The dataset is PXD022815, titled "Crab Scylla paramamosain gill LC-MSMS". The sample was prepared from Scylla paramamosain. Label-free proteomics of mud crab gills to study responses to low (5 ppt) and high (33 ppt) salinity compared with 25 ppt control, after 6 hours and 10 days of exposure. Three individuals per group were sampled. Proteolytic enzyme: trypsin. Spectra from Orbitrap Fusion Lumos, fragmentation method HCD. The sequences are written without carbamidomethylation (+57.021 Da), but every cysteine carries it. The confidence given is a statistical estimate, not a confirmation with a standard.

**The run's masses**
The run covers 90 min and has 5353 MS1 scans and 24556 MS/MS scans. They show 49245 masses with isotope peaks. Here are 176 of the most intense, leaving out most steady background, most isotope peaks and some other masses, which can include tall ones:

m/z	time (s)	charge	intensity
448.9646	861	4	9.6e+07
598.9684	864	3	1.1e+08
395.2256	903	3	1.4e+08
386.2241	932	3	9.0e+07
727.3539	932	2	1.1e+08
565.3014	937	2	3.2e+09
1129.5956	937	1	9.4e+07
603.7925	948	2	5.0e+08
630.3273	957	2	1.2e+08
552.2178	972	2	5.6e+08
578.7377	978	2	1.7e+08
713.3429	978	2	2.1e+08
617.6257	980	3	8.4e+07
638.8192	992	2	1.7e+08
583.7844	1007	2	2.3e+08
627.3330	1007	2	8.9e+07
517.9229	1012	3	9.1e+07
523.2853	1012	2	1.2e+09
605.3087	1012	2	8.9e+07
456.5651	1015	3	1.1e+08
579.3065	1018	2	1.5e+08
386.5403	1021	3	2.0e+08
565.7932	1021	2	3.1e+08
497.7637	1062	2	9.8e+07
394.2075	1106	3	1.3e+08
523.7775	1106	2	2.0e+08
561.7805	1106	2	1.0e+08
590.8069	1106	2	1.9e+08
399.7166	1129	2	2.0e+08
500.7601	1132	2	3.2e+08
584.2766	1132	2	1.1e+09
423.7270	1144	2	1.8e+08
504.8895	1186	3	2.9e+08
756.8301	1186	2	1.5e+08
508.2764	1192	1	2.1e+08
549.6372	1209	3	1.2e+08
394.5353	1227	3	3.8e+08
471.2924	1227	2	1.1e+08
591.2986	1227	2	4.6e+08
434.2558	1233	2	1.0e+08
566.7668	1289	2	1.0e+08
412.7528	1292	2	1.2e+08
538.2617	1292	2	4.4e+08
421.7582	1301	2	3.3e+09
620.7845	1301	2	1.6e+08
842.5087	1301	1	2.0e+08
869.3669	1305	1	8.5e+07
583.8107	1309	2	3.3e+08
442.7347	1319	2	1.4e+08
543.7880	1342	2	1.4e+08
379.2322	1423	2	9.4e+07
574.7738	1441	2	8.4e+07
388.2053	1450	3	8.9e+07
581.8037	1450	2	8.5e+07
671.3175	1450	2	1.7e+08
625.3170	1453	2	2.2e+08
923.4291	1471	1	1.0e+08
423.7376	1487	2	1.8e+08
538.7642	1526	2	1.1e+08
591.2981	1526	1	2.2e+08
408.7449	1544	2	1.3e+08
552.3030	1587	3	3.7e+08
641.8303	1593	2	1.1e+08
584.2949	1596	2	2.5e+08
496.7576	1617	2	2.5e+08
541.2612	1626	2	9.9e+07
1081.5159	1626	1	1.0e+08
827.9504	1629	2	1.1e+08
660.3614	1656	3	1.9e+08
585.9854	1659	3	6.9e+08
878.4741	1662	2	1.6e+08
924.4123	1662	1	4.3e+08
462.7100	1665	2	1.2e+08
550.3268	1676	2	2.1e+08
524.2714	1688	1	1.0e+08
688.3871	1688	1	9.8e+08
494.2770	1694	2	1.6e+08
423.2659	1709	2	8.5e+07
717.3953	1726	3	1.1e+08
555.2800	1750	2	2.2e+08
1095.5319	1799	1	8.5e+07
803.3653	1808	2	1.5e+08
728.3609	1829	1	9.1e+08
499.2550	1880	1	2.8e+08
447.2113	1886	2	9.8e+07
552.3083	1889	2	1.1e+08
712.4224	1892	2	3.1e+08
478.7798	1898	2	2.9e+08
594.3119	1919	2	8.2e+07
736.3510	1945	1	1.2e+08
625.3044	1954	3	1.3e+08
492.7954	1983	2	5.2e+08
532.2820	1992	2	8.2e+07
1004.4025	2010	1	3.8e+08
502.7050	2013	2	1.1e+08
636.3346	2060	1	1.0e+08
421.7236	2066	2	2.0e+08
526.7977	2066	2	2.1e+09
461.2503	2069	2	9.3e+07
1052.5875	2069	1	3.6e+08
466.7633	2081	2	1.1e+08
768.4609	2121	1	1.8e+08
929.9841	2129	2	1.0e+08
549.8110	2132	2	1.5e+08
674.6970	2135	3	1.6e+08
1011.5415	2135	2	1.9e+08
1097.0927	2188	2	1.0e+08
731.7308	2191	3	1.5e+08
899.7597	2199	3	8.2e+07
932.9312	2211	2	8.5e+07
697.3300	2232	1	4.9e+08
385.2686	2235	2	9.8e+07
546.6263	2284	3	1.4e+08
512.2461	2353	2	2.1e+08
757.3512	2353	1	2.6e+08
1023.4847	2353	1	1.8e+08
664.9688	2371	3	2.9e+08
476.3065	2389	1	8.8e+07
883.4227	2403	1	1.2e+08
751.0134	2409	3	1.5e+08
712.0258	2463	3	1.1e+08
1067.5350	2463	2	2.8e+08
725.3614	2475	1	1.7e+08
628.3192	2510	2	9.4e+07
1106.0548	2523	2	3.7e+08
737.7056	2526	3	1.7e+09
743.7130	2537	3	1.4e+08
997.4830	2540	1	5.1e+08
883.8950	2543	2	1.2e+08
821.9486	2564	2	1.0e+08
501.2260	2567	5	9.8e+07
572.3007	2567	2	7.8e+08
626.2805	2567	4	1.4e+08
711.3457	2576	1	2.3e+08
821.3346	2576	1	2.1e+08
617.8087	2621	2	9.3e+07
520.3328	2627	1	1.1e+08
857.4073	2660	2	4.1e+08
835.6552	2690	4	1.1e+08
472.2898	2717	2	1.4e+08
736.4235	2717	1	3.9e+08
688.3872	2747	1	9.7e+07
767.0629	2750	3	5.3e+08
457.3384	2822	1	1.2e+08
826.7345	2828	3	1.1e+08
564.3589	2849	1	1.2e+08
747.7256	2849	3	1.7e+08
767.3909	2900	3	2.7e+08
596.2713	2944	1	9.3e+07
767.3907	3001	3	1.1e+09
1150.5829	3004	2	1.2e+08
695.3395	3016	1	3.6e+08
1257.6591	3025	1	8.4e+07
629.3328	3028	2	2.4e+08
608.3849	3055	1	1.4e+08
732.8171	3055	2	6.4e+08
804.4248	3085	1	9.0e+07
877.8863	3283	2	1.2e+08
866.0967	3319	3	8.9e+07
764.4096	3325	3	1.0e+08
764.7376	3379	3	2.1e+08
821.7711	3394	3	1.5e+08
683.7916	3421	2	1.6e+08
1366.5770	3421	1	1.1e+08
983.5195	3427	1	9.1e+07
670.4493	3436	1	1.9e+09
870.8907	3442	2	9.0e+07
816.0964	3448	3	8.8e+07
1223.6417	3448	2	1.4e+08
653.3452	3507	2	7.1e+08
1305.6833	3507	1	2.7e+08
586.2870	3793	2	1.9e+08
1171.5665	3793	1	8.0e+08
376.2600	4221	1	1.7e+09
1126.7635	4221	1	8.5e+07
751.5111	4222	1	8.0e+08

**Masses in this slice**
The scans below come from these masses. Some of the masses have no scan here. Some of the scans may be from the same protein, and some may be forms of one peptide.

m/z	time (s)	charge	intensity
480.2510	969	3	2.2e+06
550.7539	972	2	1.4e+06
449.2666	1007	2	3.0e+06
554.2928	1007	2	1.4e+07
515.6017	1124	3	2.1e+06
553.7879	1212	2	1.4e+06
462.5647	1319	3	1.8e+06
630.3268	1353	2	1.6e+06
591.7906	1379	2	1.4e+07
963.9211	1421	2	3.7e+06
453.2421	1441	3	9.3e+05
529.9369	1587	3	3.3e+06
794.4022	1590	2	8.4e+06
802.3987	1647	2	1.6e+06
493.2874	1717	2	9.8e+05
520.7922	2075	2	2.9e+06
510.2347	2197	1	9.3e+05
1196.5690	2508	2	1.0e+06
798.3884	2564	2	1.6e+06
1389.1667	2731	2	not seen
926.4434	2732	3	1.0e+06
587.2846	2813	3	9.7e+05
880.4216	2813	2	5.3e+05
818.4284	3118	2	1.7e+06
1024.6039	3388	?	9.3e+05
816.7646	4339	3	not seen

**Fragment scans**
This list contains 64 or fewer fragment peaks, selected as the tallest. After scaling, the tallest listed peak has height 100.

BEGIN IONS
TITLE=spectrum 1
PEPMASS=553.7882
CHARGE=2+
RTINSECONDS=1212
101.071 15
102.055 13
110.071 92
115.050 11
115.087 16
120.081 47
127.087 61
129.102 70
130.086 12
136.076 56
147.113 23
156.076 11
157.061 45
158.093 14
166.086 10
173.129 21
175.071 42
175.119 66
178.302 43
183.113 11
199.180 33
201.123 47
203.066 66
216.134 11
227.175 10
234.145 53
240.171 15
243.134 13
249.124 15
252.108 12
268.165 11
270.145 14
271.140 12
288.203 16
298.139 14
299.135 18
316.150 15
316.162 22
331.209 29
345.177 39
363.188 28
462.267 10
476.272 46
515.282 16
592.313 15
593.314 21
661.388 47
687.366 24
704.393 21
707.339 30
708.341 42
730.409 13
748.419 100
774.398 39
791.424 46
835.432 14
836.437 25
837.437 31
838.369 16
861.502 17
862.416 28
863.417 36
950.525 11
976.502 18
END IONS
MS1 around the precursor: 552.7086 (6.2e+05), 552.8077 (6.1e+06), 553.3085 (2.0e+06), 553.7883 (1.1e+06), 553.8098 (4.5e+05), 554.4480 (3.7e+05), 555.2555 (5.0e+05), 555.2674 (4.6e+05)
Marked peaks: y1 +K 147.113; y2 +S 234.145; y3 +E 363.188; y4 +L 476.272; y6 +GK(+43.01) 704.393; y7 +S 791.424; b2 +SD 203.066; b3 +L 316.150; y1-H2O 129.102; y1-NH3 130.086; y2-H2O 216.134; y3-H2O 345.177; y6-NH3 687.366; y7-NH3 774.398; b3-H2O 298.139; a2 175.071; SGK(+43.01) internal 316.162; Imm-E 102.055
Likeliest peptide: SDLSGK(+43.01)LESK
Est. probability: 90%
Also possible: n/a
Source protein: N-myc downstream regulated (O3P69_004730, A0AAW0UAY8)

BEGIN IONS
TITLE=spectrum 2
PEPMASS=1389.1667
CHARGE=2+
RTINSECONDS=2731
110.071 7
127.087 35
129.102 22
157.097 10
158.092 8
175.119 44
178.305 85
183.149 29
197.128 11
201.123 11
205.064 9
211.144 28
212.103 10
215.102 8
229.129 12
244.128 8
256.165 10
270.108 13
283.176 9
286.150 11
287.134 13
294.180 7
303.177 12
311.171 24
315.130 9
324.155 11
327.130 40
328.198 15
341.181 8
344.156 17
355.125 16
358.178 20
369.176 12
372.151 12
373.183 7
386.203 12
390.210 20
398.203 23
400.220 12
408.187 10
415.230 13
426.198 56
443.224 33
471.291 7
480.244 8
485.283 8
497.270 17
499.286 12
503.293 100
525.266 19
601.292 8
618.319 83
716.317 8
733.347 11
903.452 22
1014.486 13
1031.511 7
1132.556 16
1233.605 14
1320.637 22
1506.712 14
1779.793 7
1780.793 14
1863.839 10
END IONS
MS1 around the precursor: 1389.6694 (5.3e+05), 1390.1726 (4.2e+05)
Marked peaks: y1 +R 175.119; y2 +Q 303.177; y3 +S 390.210; y4 +L 503.293; y5 +D 618.319; y6 +D 733.347; y8 +GL 903.452; y9 +Q 1031.511; y10 +T 1132.556; y11 +T 1233.605; y12 +S 1320.637; y14 +GE 1506.712; y17 +GSE 1779.793; b2 +VD 215.102; b3 +K(+43.01) 386.203; b4 +G 443.224; y1-NH3 158.092; y2-NH3 286.150; y3-NH3 373.183; y4-H2O 485.283; y5-NH3 601.292; y6-NH3 716.317; y9-NH3 1014.486; b3-NH3 369.176; b4-NH3 426.198; b5-NH3 525.266; a4 415.230; GV-CO internal 129.102; GV internal 157.097; PL-CO internal 183.149; VP internal 197.128; LS internal 201.123; M(+15.99)G internal 205.064; PL internal 211.144; K(+43.01)G internal 229.129; GVV internal 256.165; DK(+43.01) internal 287.134; K(+43.01)GV internal 328.198; DK(+43.01)G internal 344.156; PLM(+15.99) internal 358.178; TQGL internal 400.220; y17 isotope 1780.793
Likeliest peptide: VDK(+43.01)GVVPLM(+15.99)GSEGESTTQGLDDLSQR
Est. probability: 85%
Also possible: n/a
Source protein: Fructose-bisphosphate aldolase (O3P69_001660, A0AAW0UZ95)

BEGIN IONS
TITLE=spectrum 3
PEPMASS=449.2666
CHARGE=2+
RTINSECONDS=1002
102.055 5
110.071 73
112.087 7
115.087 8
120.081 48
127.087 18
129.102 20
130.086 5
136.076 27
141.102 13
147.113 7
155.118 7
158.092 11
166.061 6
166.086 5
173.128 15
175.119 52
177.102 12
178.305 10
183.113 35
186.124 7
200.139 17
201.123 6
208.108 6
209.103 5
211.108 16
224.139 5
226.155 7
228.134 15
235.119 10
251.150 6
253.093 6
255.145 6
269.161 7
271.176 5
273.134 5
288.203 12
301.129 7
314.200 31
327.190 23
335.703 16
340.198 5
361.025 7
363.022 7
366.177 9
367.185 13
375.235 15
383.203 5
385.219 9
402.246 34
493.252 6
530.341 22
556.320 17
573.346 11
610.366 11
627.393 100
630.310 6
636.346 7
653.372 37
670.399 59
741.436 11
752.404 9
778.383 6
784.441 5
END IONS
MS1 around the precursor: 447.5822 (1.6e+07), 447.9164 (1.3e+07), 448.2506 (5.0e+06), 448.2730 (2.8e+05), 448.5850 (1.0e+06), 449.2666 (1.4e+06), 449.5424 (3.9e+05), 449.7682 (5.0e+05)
Marked peaks: y1 +R 175.119; y2 +L 288.203; y3 +N 402.246; y4 +K(+43.01) 573.346; y5 +P 670.399; y5 2+ 335.703; y6 +N 784.441; b2 +IN 228.134; y1-NH3 158.092; y2-NH3 271.176; y3-NH3 385.219; y4-NH3 556.320; y5-NH3 653.372; y5-NH3 2+ 327.190; b2-NH3 211.108; a2 200.139; NPK(+43.01) internal 383.203; Imm-R-NH3 112.087
Likeliest peptide: INPK(+43.01)NLR
Est. probability: 90%
Also possible: n/a
Source protein: N-myc downstream regulated (O3P69_004730, A0AAW0UAY8)

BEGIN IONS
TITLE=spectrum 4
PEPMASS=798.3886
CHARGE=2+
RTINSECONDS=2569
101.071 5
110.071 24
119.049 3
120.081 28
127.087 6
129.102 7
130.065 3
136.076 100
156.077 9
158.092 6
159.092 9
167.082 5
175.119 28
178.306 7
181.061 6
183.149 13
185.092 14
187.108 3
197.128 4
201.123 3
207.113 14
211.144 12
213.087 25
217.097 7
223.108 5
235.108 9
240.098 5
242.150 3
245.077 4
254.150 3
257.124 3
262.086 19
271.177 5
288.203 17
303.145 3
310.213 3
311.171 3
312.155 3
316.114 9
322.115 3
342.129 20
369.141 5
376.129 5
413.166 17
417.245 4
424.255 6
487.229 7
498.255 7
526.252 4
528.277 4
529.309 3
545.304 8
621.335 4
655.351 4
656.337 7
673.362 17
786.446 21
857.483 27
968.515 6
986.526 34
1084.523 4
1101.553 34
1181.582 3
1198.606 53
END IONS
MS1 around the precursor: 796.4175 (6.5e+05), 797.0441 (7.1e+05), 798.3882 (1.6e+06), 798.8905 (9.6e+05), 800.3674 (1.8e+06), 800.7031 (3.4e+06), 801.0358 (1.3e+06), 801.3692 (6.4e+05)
Marked peaks: y1 +R 175.119; y2 +L 288.203; y3 +E 417.245; y4 +Q 545.304; y5 +Q 673.362; y6 +L 786.446; y7 +A 857.483; y8 +E 986.526; y9 +D 1101.553; y10 +P 1198.606; b2 +FS 235.108; y1-NH3 158.092; y2-NH3 271.177; y4-NH3 528.277; y5-H2O 655.351; y5-NH3 656.337; y8-H2O 968.515; y9-NH3 1084.523; y10-NH3 1181.582; b2-H2O 217.097; a2 207.113; PD-CO internal 185.092; PD internal 213.087; LQ internal 242.150; DE internal 245.077; QQ internal 257.124; DEA internal 316.114; PDE internal 342.129; PDEA internal 413.166; PDEAL internal 526.252; Imm-Q 101.071; Imm-F 120.081; Imm-Y 136.076
Likeliest peptide: FSYPDEALQQELR
Est. probability: 99%
Also possible: n/a
Source protein: Fructose-bisphosphate aldolase (O3P69_001660, A0AAW0UZ95)

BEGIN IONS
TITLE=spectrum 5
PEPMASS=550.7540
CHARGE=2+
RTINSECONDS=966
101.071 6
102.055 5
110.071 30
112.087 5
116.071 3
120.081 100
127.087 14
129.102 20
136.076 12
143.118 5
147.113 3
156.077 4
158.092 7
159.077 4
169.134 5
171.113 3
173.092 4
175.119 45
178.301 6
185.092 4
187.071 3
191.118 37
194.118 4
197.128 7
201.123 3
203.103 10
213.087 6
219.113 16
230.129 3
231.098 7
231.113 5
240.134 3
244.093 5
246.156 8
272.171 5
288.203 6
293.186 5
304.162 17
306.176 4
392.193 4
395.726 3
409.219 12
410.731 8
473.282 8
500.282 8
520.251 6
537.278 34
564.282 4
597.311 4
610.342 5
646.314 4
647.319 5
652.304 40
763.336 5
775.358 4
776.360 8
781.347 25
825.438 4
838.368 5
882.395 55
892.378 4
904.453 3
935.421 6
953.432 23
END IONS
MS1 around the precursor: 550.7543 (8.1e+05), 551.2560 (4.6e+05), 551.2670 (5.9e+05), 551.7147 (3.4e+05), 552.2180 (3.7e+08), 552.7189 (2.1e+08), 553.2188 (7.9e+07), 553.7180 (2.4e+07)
Marked peaks: y1 +R 175.119; y2 +A 246.156; y3 +Y 409.219; y4 +Q 537.278; y5 +D 652.304; y6 +E 781.347; y7 +T 882.395; y8 +A 953.432; b2 +FA 219.113; y1-NH3 158.092; y3-NH3 392.193; y4-NH3 520.251; y6-H2O 763.336; y8-H2O 935.421; a2 191.118; AT internal 173.092; TE-CO internal 203.103; TE-H2O internal 213.087; TE internal 231.098; DQ internal 244.093; Imm-Q 101.071; Imm-E 102.055; Imm-R-NH3 112.087; Imm-F 120.081; Imm-Y 136.076
Likeliest peptide: FATEDQYAR
Est. probability: 99%
Also possible: n/a
Source protein: PH domain-containing protein (O3P69_008858, A0AAW0TPD5)

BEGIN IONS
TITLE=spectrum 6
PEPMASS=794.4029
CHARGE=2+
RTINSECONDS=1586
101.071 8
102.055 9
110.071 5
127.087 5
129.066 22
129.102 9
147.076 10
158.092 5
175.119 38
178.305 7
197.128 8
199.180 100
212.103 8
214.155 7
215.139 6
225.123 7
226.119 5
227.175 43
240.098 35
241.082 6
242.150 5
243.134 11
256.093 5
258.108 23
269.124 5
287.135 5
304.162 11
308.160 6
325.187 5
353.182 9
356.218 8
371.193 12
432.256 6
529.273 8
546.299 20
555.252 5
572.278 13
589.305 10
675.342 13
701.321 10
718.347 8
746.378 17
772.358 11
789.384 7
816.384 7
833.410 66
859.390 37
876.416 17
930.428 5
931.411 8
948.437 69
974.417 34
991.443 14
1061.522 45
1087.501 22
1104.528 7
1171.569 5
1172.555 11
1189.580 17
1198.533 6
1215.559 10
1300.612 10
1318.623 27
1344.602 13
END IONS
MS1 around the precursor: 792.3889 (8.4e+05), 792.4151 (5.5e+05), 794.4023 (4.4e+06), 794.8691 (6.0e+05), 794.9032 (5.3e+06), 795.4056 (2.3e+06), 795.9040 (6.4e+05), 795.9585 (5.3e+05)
Marked peaks: y1 +R 175.119; y2 +E 304.162; y3 +K 432.256; y4 +N 546.299; y5 +E 675.342; y6 +A 746.378; y7 +S 833.410; y8 +D 948.437; y9 +L 1061.522; y10 +Q 1189.580; y11 +E 1318.623; y1-NH3 158.092; y2-NH3 287.135; y4-NH3 529.273; y7-NH3 816.384; y8-H2O 930.428; y8-NH3 931.411; y10-H2O 1171.569; y10-NH3 1172.555; y11-H2O 1300.612; a1 129.102; IEQ-H2O internal 353.182; IEQ internal 371.193; Imm-Q 101.071; Imm-E 102.055
Likeliest peptide: (+43.01)-LIEQLDSAENKER
Est. probability: 70%
Also possible: n/a
Source protein: N-myc downstream regulated (O3P69_004730, A0AAW0UAY8), if the peptide is right

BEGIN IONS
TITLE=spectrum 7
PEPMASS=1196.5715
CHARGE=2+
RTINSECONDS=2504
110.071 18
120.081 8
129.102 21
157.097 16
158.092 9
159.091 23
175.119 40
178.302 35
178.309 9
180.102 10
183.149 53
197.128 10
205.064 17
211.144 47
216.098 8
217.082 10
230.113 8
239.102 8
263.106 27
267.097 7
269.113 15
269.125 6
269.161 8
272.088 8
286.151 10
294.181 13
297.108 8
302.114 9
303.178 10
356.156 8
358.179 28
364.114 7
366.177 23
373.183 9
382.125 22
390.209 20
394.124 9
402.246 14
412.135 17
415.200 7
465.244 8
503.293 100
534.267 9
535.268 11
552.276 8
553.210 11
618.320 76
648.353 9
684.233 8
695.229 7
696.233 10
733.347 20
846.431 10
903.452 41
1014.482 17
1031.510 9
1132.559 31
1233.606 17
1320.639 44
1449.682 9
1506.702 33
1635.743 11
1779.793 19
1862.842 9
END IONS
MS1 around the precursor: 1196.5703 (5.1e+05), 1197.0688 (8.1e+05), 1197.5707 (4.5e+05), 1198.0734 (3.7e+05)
Relative to scan 2, the neutral mass is about 385.19 Da lighter. Shared peaks include that scan's y6, y8, y9, y10, y11, y12, y14 and y17.
Marked peaks: y1 +R 175.119; y2 +Q 303.178; y3 +S 390.209; y4 +L 503.293; y5 +D 618.320; y6 +D 733.347; y7 +L 846.431; y8 +G 903.452; y9 +Q 1031.510; y10 +T 1132.559; y11 +T 1233.606; y12 +S 1320.639; y13 +E 1449.682; y14 +G 1506.702; y15 +E 1635.743; y17 +GS 1779.793; b2 +GV 157.097; y1-NH3 158.092; y2-NH3 286.151; y3-NH3 373.183; y9-NH3 1014.482; y18-CH4SO 1862.842; a2 129.102; PL-CO internal 183.149; VP internal 197.128; M(+15.99)G internal 205.064; PL internal 211.144; SQ internal 216.098; SE internal 217.082; TQ internal 230.113; PLM(+15.99) internal 358.179; PLM(+15.99)G internal 415.200
Likeliest peptide: GVVPLM(+15.99)GSEGESTTQGLDDLSQR
Est. probability: 99%
Also possible: n/a
Source protein: Fructose-bisphosphate aldolase (O3P69_001660, A0AAW0UZ95)

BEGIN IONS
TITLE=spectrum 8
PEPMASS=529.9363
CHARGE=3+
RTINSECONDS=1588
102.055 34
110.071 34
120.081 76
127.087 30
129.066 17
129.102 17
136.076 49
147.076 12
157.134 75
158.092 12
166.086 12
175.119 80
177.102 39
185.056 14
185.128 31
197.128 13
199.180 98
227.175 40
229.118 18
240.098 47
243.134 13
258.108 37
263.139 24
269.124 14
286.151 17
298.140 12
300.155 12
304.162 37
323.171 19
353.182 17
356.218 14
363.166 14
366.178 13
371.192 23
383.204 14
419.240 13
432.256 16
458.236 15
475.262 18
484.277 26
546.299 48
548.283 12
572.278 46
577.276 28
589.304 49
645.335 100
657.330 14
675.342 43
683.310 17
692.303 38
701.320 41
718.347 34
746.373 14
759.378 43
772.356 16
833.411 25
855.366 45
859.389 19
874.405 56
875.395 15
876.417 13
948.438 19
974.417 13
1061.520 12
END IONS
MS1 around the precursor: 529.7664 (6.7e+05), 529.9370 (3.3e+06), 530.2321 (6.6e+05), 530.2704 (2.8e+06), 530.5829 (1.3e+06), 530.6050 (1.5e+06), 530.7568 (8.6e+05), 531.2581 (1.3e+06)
Marked peaks: -
Likeliest peptide: no confident match

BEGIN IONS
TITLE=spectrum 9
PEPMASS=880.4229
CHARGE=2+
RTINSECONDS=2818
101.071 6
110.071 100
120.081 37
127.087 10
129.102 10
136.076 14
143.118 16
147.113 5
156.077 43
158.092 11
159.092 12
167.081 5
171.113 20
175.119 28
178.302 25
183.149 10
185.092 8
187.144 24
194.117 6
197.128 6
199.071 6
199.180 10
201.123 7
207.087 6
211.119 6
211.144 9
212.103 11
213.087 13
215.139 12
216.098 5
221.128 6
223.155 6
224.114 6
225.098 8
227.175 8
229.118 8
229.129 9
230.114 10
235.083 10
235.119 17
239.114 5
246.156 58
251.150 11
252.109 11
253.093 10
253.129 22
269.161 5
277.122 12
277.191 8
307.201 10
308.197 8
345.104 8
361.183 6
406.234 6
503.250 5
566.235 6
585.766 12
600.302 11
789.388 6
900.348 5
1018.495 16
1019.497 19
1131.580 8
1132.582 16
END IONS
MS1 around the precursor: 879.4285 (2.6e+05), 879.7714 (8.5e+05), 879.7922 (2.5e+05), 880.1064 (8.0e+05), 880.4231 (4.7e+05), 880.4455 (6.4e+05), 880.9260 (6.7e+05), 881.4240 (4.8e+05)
Marked peaks: y1 +R 175.119; y2 +A 246.156; y3 +D 361.183; y6 +WLE 789.388; y8 +TQ 1018.495; y9 +L 1131.580; y1-NH3 158.092; y2-NH3 229.129; b2-H2O 213.087; Imm-Q 101.071; Imm-H 110.071; Imm-F 120.081; Imm-W 159.092; y8 isotope 1019.497
Likeliest peptide: ETFNHLTQWLEDAR
Est. probability: 90%
Also possible: n/a
Source protein: Ras-related protein Rab-2 (O3P69_001958, A0AAW0V0H0)

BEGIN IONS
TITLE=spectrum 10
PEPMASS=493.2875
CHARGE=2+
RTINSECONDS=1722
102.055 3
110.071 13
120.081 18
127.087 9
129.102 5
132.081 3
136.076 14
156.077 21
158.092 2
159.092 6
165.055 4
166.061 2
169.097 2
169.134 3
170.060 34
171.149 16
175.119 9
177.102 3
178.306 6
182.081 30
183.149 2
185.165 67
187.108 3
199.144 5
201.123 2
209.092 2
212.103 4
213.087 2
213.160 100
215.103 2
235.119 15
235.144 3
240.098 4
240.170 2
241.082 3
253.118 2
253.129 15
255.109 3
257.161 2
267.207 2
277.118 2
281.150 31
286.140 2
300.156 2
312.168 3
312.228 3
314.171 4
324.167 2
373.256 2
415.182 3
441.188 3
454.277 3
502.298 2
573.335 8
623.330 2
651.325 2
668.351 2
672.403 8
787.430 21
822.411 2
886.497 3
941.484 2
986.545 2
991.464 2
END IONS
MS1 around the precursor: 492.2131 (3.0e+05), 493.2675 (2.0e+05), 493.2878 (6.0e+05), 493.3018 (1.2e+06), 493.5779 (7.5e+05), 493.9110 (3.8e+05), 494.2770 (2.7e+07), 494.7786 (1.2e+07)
Marked peaks: y1 +R 175.119; y3 +VV 373.256; y4 +E 502.298; y5 +A 573.335; y6 +V 672.403; y7 +D 787.430; y8 +V 886.497; b2 +VV 199.144; b3 +D 314.171; y1-NH3 158.092; y2-NH3 257.161; a2 171.149; Imm-E 102.055
Likeliest peptide: VVDVAEVVR
Est. probability: 90%
Also possible: n/a
Source protein: Ethylmalonyl-CoA decarboxylase (O3P69_019124, A0AAW0SWK9)

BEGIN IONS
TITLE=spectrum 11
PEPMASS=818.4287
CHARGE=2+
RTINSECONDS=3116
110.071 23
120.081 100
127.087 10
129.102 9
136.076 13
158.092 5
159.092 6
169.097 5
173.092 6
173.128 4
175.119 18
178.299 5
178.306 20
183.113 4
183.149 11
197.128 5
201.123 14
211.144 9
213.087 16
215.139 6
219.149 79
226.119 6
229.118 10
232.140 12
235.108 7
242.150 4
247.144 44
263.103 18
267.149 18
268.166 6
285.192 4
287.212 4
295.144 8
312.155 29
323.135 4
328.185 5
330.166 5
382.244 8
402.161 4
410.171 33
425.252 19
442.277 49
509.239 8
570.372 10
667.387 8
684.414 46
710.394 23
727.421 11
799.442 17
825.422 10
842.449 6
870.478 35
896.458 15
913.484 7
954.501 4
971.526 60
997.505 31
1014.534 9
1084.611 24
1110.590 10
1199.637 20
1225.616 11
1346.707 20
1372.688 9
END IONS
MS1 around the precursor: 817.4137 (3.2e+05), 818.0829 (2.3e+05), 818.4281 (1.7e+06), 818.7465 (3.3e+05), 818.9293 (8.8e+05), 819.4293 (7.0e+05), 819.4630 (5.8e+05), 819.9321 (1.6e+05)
Marked peaks: -
Likeliest peptide: not identified

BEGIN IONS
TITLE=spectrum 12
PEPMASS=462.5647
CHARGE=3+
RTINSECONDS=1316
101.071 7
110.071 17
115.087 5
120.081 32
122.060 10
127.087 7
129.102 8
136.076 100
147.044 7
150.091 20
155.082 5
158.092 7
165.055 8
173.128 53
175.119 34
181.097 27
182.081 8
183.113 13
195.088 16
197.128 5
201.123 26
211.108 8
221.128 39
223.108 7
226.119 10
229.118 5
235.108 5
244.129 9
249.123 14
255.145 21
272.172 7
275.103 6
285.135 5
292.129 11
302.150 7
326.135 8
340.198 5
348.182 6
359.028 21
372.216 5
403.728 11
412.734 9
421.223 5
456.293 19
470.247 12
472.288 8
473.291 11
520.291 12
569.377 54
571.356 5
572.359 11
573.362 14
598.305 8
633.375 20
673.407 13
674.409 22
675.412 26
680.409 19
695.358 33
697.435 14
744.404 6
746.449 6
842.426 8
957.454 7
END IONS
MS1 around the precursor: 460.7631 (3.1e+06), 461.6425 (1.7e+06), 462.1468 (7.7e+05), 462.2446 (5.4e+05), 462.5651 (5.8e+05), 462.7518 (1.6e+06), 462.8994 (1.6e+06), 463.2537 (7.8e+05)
Marked peaks: y1 +R 175.119; y4 +TGH 470.247; y5 +Q 598.305; y6 +P 695.358; y6 2+ 348.182; y7 +F 842.426; y8 +D 957.454; b2 +TV 201.123; y1-NH3 158.092; b2-H2O 183.113; a2 173.128; Imm-Q 101.071; Imm-H 110.071; Imm-F 120.081
Likeliest peptide: TVEVDFPQTGHR
Est. probability: 99%
Also possible: n/a
Source protein: Nidogen (O3P69_001683, A0AAW0V3S5)

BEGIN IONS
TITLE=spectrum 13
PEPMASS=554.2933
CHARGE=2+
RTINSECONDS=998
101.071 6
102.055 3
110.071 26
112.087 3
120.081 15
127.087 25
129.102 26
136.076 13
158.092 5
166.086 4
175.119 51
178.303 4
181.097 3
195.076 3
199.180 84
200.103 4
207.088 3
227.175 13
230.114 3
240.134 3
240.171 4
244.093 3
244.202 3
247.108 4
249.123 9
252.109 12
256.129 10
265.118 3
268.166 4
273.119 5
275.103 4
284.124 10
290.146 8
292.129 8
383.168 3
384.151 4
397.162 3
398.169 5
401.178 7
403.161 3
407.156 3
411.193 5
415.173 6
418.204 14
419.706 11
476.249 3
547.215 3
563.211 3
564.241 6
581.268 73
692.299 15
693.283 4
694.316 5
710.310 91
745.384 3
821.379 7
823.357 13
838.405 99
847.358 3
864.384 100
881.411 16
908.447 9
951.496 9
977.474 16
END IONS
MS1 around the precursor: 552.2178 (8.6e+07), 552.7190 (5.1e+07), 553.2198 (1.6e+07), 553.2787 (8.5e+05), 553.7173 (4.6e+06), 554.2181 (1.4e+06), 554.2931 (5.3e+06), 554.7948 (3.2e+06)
Marked peaks: -
Likeliest peptide: no peptide assigned

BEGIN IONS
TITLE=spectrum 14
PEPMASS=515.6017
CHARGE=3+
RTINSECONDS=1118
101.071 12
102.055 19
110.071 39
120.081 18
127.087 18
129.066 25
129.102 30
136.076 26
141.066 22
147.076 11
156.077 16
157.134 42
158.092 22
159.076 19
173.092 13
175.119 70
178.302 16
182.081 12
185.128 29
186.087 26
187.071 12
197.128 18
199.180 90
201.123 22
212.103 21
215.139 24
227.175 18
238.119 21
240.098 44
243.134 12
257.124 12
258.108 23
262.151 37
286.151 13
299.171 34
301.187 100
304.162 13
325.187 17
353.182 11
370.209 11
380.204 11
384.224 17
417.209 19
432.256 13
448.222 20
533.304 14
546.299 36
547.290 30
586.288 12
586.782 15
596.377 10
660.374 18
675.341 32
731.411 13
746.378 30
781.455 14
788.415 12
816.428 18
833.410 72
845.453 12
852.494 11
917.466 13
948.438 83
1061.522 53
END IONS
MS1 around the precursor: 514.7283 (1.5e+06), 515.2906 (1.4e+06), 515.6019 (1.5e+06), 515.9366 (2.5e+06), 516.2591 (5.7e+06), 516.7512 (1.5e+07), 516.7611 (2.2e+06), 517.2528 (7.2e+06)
Marked peaks: y1 +R 175.119; y2 +E 304.162; y3 +K 432.256; y4 +N 546.299; y5 +E 675.341; y6 +A 746.378; y7 +S 833.410; y7 2+ 417.209; y8 +D 948.438; y9 +L 1061.522; b2 +LI 227.175; y1-NH3 158.092; y2-H2O 286.151; y10-H2O 2+ 586.288; y10-NH3 2+ 586.782; a2 199.180; Imm-Q 101.071; Imm-E 102.055
Likeliest peptide: LIEQLDSAENKER
Est. probability: 99%
Also possible: n/a
Source protein: N-myc downstream regulated (O3P69_004730, A0AAW0UAY8)
Likely co-fragmented peptide: IANAIVM(+15.99)PGK, 2+, precursor 515.29. Ions: b2 185.128; b3 299.171; y3 301.187; b4 370.209; y4 448.222; y5 547.290; y6 660.374; y7 731.411; y8 845.453

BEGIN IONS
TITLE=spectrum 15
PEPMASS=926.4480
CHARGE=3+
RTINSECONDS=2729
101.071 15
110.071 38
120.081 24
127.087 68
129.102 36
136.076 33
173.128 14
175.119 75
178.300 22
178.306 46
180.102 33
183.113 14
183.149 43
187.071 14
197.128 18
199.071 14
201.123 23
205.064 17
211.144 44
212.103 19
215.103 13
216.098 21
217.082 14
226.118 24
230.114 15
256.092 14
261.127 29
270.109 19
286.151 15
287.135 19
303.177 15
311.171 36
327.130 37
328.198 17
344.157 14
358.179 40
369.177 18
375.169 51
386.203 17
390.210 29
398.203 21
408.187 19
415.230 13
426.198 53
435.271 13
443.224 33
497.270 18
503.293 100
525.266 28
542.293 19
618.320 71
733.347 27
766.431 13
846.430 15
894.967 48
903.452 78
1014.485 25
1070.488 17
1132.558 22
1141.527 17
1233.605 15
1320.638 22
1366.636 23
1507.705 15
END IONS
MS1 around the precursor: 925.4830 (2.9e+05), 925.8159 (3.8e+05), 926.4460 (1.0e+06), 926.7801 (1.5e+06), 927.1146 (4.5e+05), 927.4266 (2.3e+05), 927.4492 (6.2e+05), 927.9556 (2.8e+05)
Same neutral mass as scan 2, in a different charge state and at about the same time. Recurring here: that scan's y3, y4, y5, y6, y8, y10, y11 and y12.
Marked peaks: y1 +R 175.119; y2 +Q 303.177; y3 +S 390.210; y4 +L 503.293; y5 +D 618.320; y6 +D 733.347; y7 +L 846.430; y8 +G 903.452; y10 +TQ 1132.558; y11 +T 1233.605; y12 +S 1320.638; b2 +VD 215.103; b3 +K(+43.01) 386.203; b4 +G 443.224; b5 +V 542.293; y2-NH3 286.151; y9-NH3 1014.485; b3-NH3 369.177; b4-NH3 426.198; b5-NH3 525.266; a4 415.230; LS-CO internal 173.128; LS-H2O internal 183.113; PL-CO internal 183.149; EG internal 187.071; VP internal 197.128; SE-H2O internal 199.071; LS internal 201.123; M(+15.99)G internal 205.064; PL internal 211.144; TQ-H2O internal 212.103; SQ internal 216.098; SE internal 217.082; TQ internal 230.114; LM(+15.99) internal 261.127; DK(+43.01) internal 287.135; K(+43.01)GV internal 328.198; DK(+43.01)G internal 344.157; PLM(+15.99) internal 358.179; Imm-Q 101.071
Likeliest peptide: VDK(+43.01)GVVPLM(+15.99)GSEGESTTQGLDDLSQR
Est. probability: 85%
Also possible: n/a
Source protein: Fructose-bisphosphate aldolase (O3P69_001660, A0AAW0UZ95)

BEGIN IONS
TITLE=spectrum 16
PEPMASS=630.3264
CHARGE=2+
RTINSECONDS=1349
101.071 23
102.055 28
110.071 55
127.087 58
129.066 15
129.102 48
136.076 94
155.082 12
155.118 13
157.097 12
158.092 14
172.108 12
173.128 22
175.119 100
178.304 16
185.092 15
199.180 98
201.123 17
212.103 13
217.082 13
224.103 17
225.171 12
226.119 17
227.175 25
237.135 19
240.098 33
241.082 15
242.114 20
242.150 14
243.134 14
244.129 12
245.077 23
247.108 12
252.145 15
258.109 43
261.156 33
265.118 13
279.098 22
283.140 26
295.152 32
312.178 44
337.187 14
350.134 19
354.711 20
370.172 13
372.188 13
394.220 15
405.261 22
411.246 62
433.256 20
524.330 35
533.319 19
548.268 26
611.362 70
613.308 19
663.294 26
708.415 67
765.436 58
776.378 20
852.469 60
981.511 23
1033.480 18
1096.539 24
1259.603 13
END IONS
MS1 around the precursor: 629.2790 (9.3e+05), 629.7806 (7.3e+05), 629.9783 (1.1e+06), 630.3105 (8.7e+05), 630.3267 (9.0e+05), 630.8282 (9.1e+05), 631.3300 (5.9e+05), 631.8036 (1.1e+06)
Relative to scan 14, the neutral mass is about 285.15 Da lighter. The peaks in common include scan 14's b2. Shifted by that mass: that scan's y4 to 261.156 (y2 here), y7 to 548.268 (y5 here), y8 to 663.294 (y6 here), y9 to 776.378 (y7 here).
Marked peaks: y2 +NK 261.156; y5 +SAE 548.268; y6 +D 663.294; y7 +L 776.378; y9 +EQ 1033.480; b2 +LI 227.175; y1-H2O 129.102; y2-NH3 244.129; y3-H2O 372.188; a2 199.180; Imm-Q 101.071; Imm-E 102.055
Likeliest peptide: LIEQLDSAENK
Est. probability: 90%
Also possible: n/a
Source protein: N-myc downstream regulated (O3P69_004730, A0AAW0UAY8)

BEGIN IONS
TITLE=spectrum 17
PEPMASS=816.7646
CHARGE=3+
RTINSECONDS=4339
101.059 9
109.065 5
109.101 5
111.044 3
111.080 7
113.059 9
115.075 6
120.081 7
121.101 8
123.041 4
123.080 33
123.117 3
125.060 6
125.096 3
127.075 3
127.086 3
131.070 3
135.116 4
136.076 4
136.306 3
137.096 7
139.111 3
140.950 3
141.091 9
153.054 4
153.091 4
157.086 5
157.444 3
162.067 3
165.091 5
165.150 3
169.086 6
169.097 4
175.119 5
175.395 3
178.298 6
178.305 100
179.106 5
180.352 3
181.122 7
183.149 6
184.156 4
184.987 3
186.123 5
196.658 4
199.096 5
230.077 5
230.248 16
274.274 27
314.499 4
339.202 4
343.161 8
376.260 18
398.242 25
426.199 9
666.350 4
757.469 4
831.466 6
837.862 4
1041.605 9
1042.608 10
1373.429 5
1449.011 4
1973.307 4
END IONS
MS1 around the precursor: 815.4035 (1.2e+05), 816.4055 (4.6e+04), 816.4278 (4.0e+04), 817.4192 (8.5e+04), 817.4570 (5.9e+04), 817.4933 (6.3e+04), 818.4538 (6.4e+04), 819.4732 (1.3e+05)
Marked peaks: -
Likeliest peptide: not identified

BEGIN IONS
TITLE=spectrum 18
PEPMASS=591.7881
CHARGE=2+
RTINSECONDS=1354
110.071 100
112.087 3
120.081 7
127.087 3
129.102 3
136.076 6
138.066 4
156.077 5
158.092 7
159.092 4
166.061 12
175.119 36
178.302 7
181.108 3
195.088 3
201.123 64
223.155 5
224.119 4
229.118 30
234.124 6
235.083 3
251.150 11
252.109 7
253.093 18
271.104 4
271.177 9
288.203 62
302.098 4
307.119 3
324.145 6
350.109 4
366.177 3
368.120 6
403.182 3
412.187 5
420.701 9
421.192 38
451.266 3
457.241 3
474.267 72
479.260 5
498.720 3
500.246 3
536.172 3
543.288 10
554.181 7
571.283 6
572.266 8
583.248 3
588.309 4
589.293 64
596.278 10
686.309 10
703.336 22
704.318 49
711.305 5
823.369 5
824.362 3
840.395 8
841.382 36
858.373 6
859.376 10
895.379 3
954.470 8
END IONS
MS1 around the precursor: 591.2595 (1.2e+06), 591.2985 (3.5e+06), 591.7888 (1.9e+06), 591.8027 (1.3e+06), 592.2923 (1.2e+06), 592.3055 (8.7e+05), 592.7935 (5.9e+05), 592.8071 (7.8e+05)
Marked peaks: -
Likeliest peptide: unidentified

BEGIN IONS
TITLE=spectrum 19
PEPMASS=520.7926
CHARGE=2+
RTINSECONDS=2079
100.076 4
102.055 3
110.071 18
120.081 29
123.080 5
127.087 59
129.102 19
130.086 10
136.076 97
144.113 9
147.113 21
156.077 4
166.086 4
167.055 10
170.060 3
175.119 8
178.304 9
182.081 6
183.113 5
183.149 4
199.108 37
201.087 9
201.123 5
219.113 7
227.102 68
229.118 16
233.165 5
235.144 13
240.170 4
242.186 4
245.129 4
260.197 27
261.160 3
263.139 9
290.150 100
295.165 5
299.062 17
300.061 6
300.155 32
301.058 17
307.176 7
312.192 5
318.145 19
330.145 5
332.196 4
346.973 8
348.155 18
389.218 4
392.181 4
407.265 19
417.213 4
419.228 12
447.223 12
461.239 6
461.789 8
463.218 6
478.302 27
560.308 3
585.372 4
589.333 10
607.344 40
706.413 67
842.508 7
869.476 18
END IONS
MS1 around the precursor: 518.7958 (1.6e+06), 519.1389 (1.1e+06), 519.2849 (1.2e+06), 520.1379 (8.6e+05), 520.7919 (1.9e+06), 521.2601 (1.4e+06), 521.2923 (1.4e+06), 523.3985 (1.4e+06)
Marked peaks: y1 +K 147.113; y2 +L 260.197; y3 +F 407.265; y4 +A 478.302; y5 +E 607.344; y6 +V 706.413; y7 +Y 869.476; y1-H2O 129.102; y1-NH3 130.086; y2-H2O 242.186; y5-H2O 589.333; b2-NH3 318.145; b3-NH3 417.213; a1 144.113; a2 307.176; VEA internal 300.155; EAF-H2O internal 330.145; AFL internal 332.196; EAF internal 348.155; YVE internal 392.181; VEAF internal 447.223; EAFL internal 461.239; YVEA internal 463.218; Imm-E 102.055; Imm-F 120.081; Imm-Y 136.076
Likeliest peptide: K(+43.01)YVEAFLK
Est. probability: 90%
Also possible: n/a
Source protein: N-myc downstream regulated (O3P69_004730, A0AAW0UAY8)

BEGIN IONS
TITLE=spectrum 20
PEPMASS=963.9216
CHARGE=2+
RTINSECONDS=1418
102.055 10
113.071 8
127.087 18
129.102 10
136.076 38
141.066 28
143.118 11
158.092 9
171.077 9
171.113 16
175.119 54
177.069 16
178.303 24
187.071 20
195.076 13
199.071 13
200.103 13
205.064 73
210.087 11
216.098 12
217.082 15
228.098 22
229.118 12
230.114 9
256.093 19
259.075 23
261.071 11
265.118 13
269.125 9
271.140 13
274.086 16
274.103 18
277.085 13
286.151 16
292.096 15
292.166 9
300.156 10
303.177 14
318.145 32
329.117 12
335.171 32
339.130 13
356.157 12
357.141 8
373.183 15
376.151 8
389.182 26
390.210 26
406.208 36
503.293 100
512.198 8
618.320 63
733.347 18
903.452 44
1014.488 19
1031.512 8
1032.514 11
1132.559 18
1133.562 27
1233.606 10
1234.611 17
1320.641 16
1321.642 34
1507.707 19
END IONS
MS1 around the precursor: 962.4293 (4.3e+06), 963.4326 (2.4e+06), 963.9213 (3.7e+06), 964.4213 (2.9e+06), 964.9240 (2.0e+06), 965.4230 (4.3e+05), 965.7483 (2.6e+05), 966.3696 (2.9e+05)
Compared with scan 7, the neutral mass is about 465.30 Da lighter. Shared peaks include that scan's y4, y5, y6, y8, y9, y10, y11 and y12.
Marked peaks: y1 +R 175.119; y2 +Q 303.177; y3 +S 390.210; y4 +L 503.293; y5 +D 618.320; y6 +D 733.347; y8 +GL 903.452; y9 +Q 1031.512; y10 +T 1132.559; y11 +T 1233.606; y12 +S 1320.641; b2 +M(+15.99)G 205.064; b3 +S 292.096; y1-NH3 158.092; y2-NH3 286.151; y3-NH3 373.183; y9-NH3 1014.488; b2-CH4SO 141.066; b3-CH4SO 228.098; b3-H2O 274.086; b4-CH4SO 357.141; a2 177.069; GL-CO internal 143.118; GL internal 171.113; EG internal 187.071; SE-H2O internal 199.071; SQ internal 216.098; SE internal 217.082; LD internal 229.118; TQ internal 230.114; GSE-H2O internal 256.093; GSE internal 274.103; Imm-E 102.055; y9 isotope 1032.514
Likeliest peptide: M(+15.99)GSEGESTTQGLDDLSQR
Est. probability: 99%
Also possible: n/a
Source protein: Fructose-bisphosphate aldolase (O3P69_001660, A0AAW0UZ95)

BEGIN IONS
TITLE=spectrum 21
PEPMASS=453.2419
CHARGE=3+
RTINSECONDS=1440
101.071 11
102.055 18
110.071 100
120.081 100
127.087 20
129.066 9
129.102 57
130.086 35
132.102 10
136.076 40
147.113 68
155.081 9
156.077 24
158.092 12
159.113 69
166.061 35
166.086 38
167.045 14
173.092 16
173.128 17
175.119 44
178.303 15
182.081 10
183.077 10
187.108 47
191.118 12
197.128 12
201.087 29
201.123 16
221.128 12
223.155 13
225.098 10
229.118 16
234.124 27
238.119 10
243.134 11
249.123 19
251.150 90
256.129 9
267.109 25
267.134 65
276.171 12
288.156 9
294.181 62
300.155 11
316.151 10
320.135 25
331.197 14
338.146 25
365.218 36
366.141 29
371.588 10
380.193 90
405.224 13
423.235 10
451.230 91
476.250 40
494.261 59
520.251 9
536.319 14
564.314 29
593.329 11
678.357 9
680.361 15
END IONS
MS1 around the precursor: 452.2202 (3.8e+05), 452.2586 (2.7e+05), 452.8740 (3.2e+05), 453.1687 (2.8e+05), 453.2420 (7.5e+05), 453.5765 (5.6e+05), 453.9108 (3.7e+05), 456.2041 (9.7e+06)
Marked peaks: y1 +K 147.113; y2 +F 294.181; y3 +A 365.218; y4 +E 494.261; y5 +V 593.329; y6 +S 680.361; b2 +IH 251.150; b3 +E 380.193; b4 +A 451.230; b5 +L 564.314; b6 +N 678.357; y1-H2O 129.102; y1-NH3 130.086; y2-H2O 276.171; y4-H2O 476.250; a2 223.155; a4 423.235; a5 536.319; SV-CO internal 159.113; EA-CO internal 173.092; EA-H2O internal 183.077; SV internal 187.108; EA internal 201.087; VE-CO internal 201.123; VE internal 229.118; HE internal 267.109; VEA internal 300.155; SVE internal 316.151; HEA-H2O internal 320.135; HEA internal 338.146; Imm-E 102.055; Imm-H 110.071; Imm-F 120.081
Likeliest peptide: IHEALNSVEAFK
Est. probability: 99%
Also possible: n/a
Source protein: maleylacetoacetate isomerase (O3P69_003691, A0AAW0UGG4)

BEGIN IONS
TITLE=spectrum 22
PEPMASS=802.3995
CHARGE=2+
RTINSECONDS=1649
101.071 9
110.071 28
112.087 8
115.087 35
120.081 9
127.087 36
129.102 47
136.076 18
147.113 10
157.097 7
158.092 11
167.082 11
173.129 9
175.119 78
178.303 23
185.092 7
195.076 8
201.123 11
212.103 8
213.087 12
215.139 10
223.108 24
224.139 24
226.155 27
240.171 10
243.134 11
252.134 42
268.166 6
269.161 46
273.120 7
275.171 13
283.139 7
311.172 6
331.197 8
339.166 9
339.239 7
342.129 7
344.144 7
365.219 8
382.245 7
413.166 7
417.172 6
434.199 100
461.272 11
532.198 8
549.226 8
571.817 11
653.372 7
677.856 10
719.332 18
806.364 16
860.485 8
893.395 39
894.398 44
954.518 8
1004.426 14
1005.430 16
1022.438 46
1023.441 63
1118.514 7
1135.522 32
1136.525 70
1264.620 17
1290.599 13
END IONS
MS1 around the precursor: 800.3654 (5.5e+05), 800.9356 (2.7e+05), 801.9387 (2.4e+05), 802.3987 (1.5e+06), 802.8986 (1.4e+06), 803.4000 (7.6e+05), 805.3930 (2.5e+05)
Marked peaks: y1 +R 175.119; y4 +GSD 434.199; y5 +D 549.226; y7 +GL 719.332; y8 +S 806.364; y9 +S 893.395; y10 +E 1022.438; y11 +I 1135.522; b2 +LS 201.123; y1-NH3 158.092; y2-NH3 273.120; y4-NH3 417.172; y5-NH3 532.198; y10-H2O 1004.426; a2 173.129; PK(+43.01)I internal 382.245; Imm-R-NH3 112.087; y9 isotope 894.398; y10-H2O isotope 1005.430
Likeliest peptide: LSPK(+43.01)IESSGLDGSDR
Est. probability: 90%
Also possible: n/a
Source protein: Nidogen (O3P69_001683, A0AAW0V3S5)

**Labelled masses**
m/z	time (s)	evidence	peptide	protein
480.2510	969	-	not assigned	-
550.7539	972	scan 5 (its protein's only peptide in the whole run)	FATEDQYAR	PH domain-containing protein (A0AAW0TPD5) (rests on one peptide)
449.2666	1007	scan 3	INPK(+43.01)NLR	N-myc downstream regulated (A0AAW0UAY8)
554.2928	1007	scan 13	not assigned	-
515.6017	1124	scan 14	LIEQLDSAENKER	N-myc downstream regulated (A0AAW0UAY8)
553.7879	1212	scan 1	SDLSGK(+43.01)LESK	N-myc downstream regulated (A0AAW0UAY8)
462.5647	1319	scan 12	TVEVDFPQTGHR	Nidogen (A0AAW0V3S5)
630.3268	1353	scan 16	LIEQLDSAENK	N-myc downstream regulated (A0AAW0UAY8)
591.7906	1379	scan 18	not assigned	-
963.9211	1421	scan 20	M(+15.99)GSEGESTTQGLDDLSQR	Fructose-bisphosphate aldolase (A0AAW0UZ95)
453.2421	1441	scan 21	IHEALNSVEAFK	maleylacetoacetate isomerase (A0AAW0UGG4)
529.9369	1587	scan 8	not assigned	-
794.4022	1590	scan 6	(+43.01)-LIEQLDSAENKER (uncertain)	N-myc downstream regulated (A0AAW0UAY8), if the peptide is right
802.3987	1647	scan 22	LSPK(+43.01)IESSGLDGSDR	Nidogen (A0AAW0V3S5)
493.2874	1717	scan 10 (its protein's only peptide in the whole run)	VVDVAEVVR	Ethylmalonyl-CoA decarboxylase (A0AAW0SWK9) (rests on one peptide)
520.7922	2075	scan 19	K(+43.01)YVEAFLK	N-myc downstream regulated (A0AAW0UAY8)
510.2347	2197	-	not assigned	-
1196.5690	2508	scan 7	GVVPLM(+15.99)GSEGESTTQGLDDLSQR	Fructose-bisphosphate aldolase (A0AAW0UZ95)
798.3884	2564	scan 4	FSYPDEALQQELR	Fructose-bisphosphate aldolase (A0AAW0UZ95)
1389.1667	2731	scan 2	VDK(+43.01)GVVPLM(+15.99)GSEGESTTQGLDDLSQR	Fructose-bisphosphate aldolase (A0AAW0UZ95)
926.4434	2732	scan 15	VDK(+43.01)GVVPLM(+15.99)GSEGESTTQGLDDLSQR	Fructose-bisphosphate aldolase (A0AAW0UZ95)
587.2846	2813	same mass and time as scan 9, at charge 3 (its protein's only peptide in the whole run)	ETFNHLTQWLEDAR	Ras-related protein Rab-2 (A0AAW0V0H0) (rests on one peptide)
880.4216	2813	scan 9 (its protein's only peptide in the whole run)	ETFNHLTQWLEDAR	Ras-related protein Rab-2 (A0AAW0V0H0) (rests on one peptide)
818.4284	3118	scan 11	not assigned	-
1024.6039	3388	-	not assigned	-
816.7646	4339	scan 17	not assigned	-

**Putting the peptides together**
- Scans 1, 3, 14, 16 and 19: 5 peptides of N-myc downstream regulated (O3P69_004730, A0AAW0UAY8). These scans cover residues 178-190, 203-217 and 219-228 of its 346 residues. Scan 6 may belong here too.
- Scans 2, 4, 7, 15 and 20: 4 peptides of Fructose-bisphosphate aldolase (O3P69_001660, A0AAW0UZ95). These scans cover residues 5-17 and 109-134 of its 365 residues.
- Scans 12 and 22: 2 peptides of Nidogen (O3P69_001683, A0AAW0V3S5). These scans cover residues 397-408 and 1422-1436 of its 1592 residues.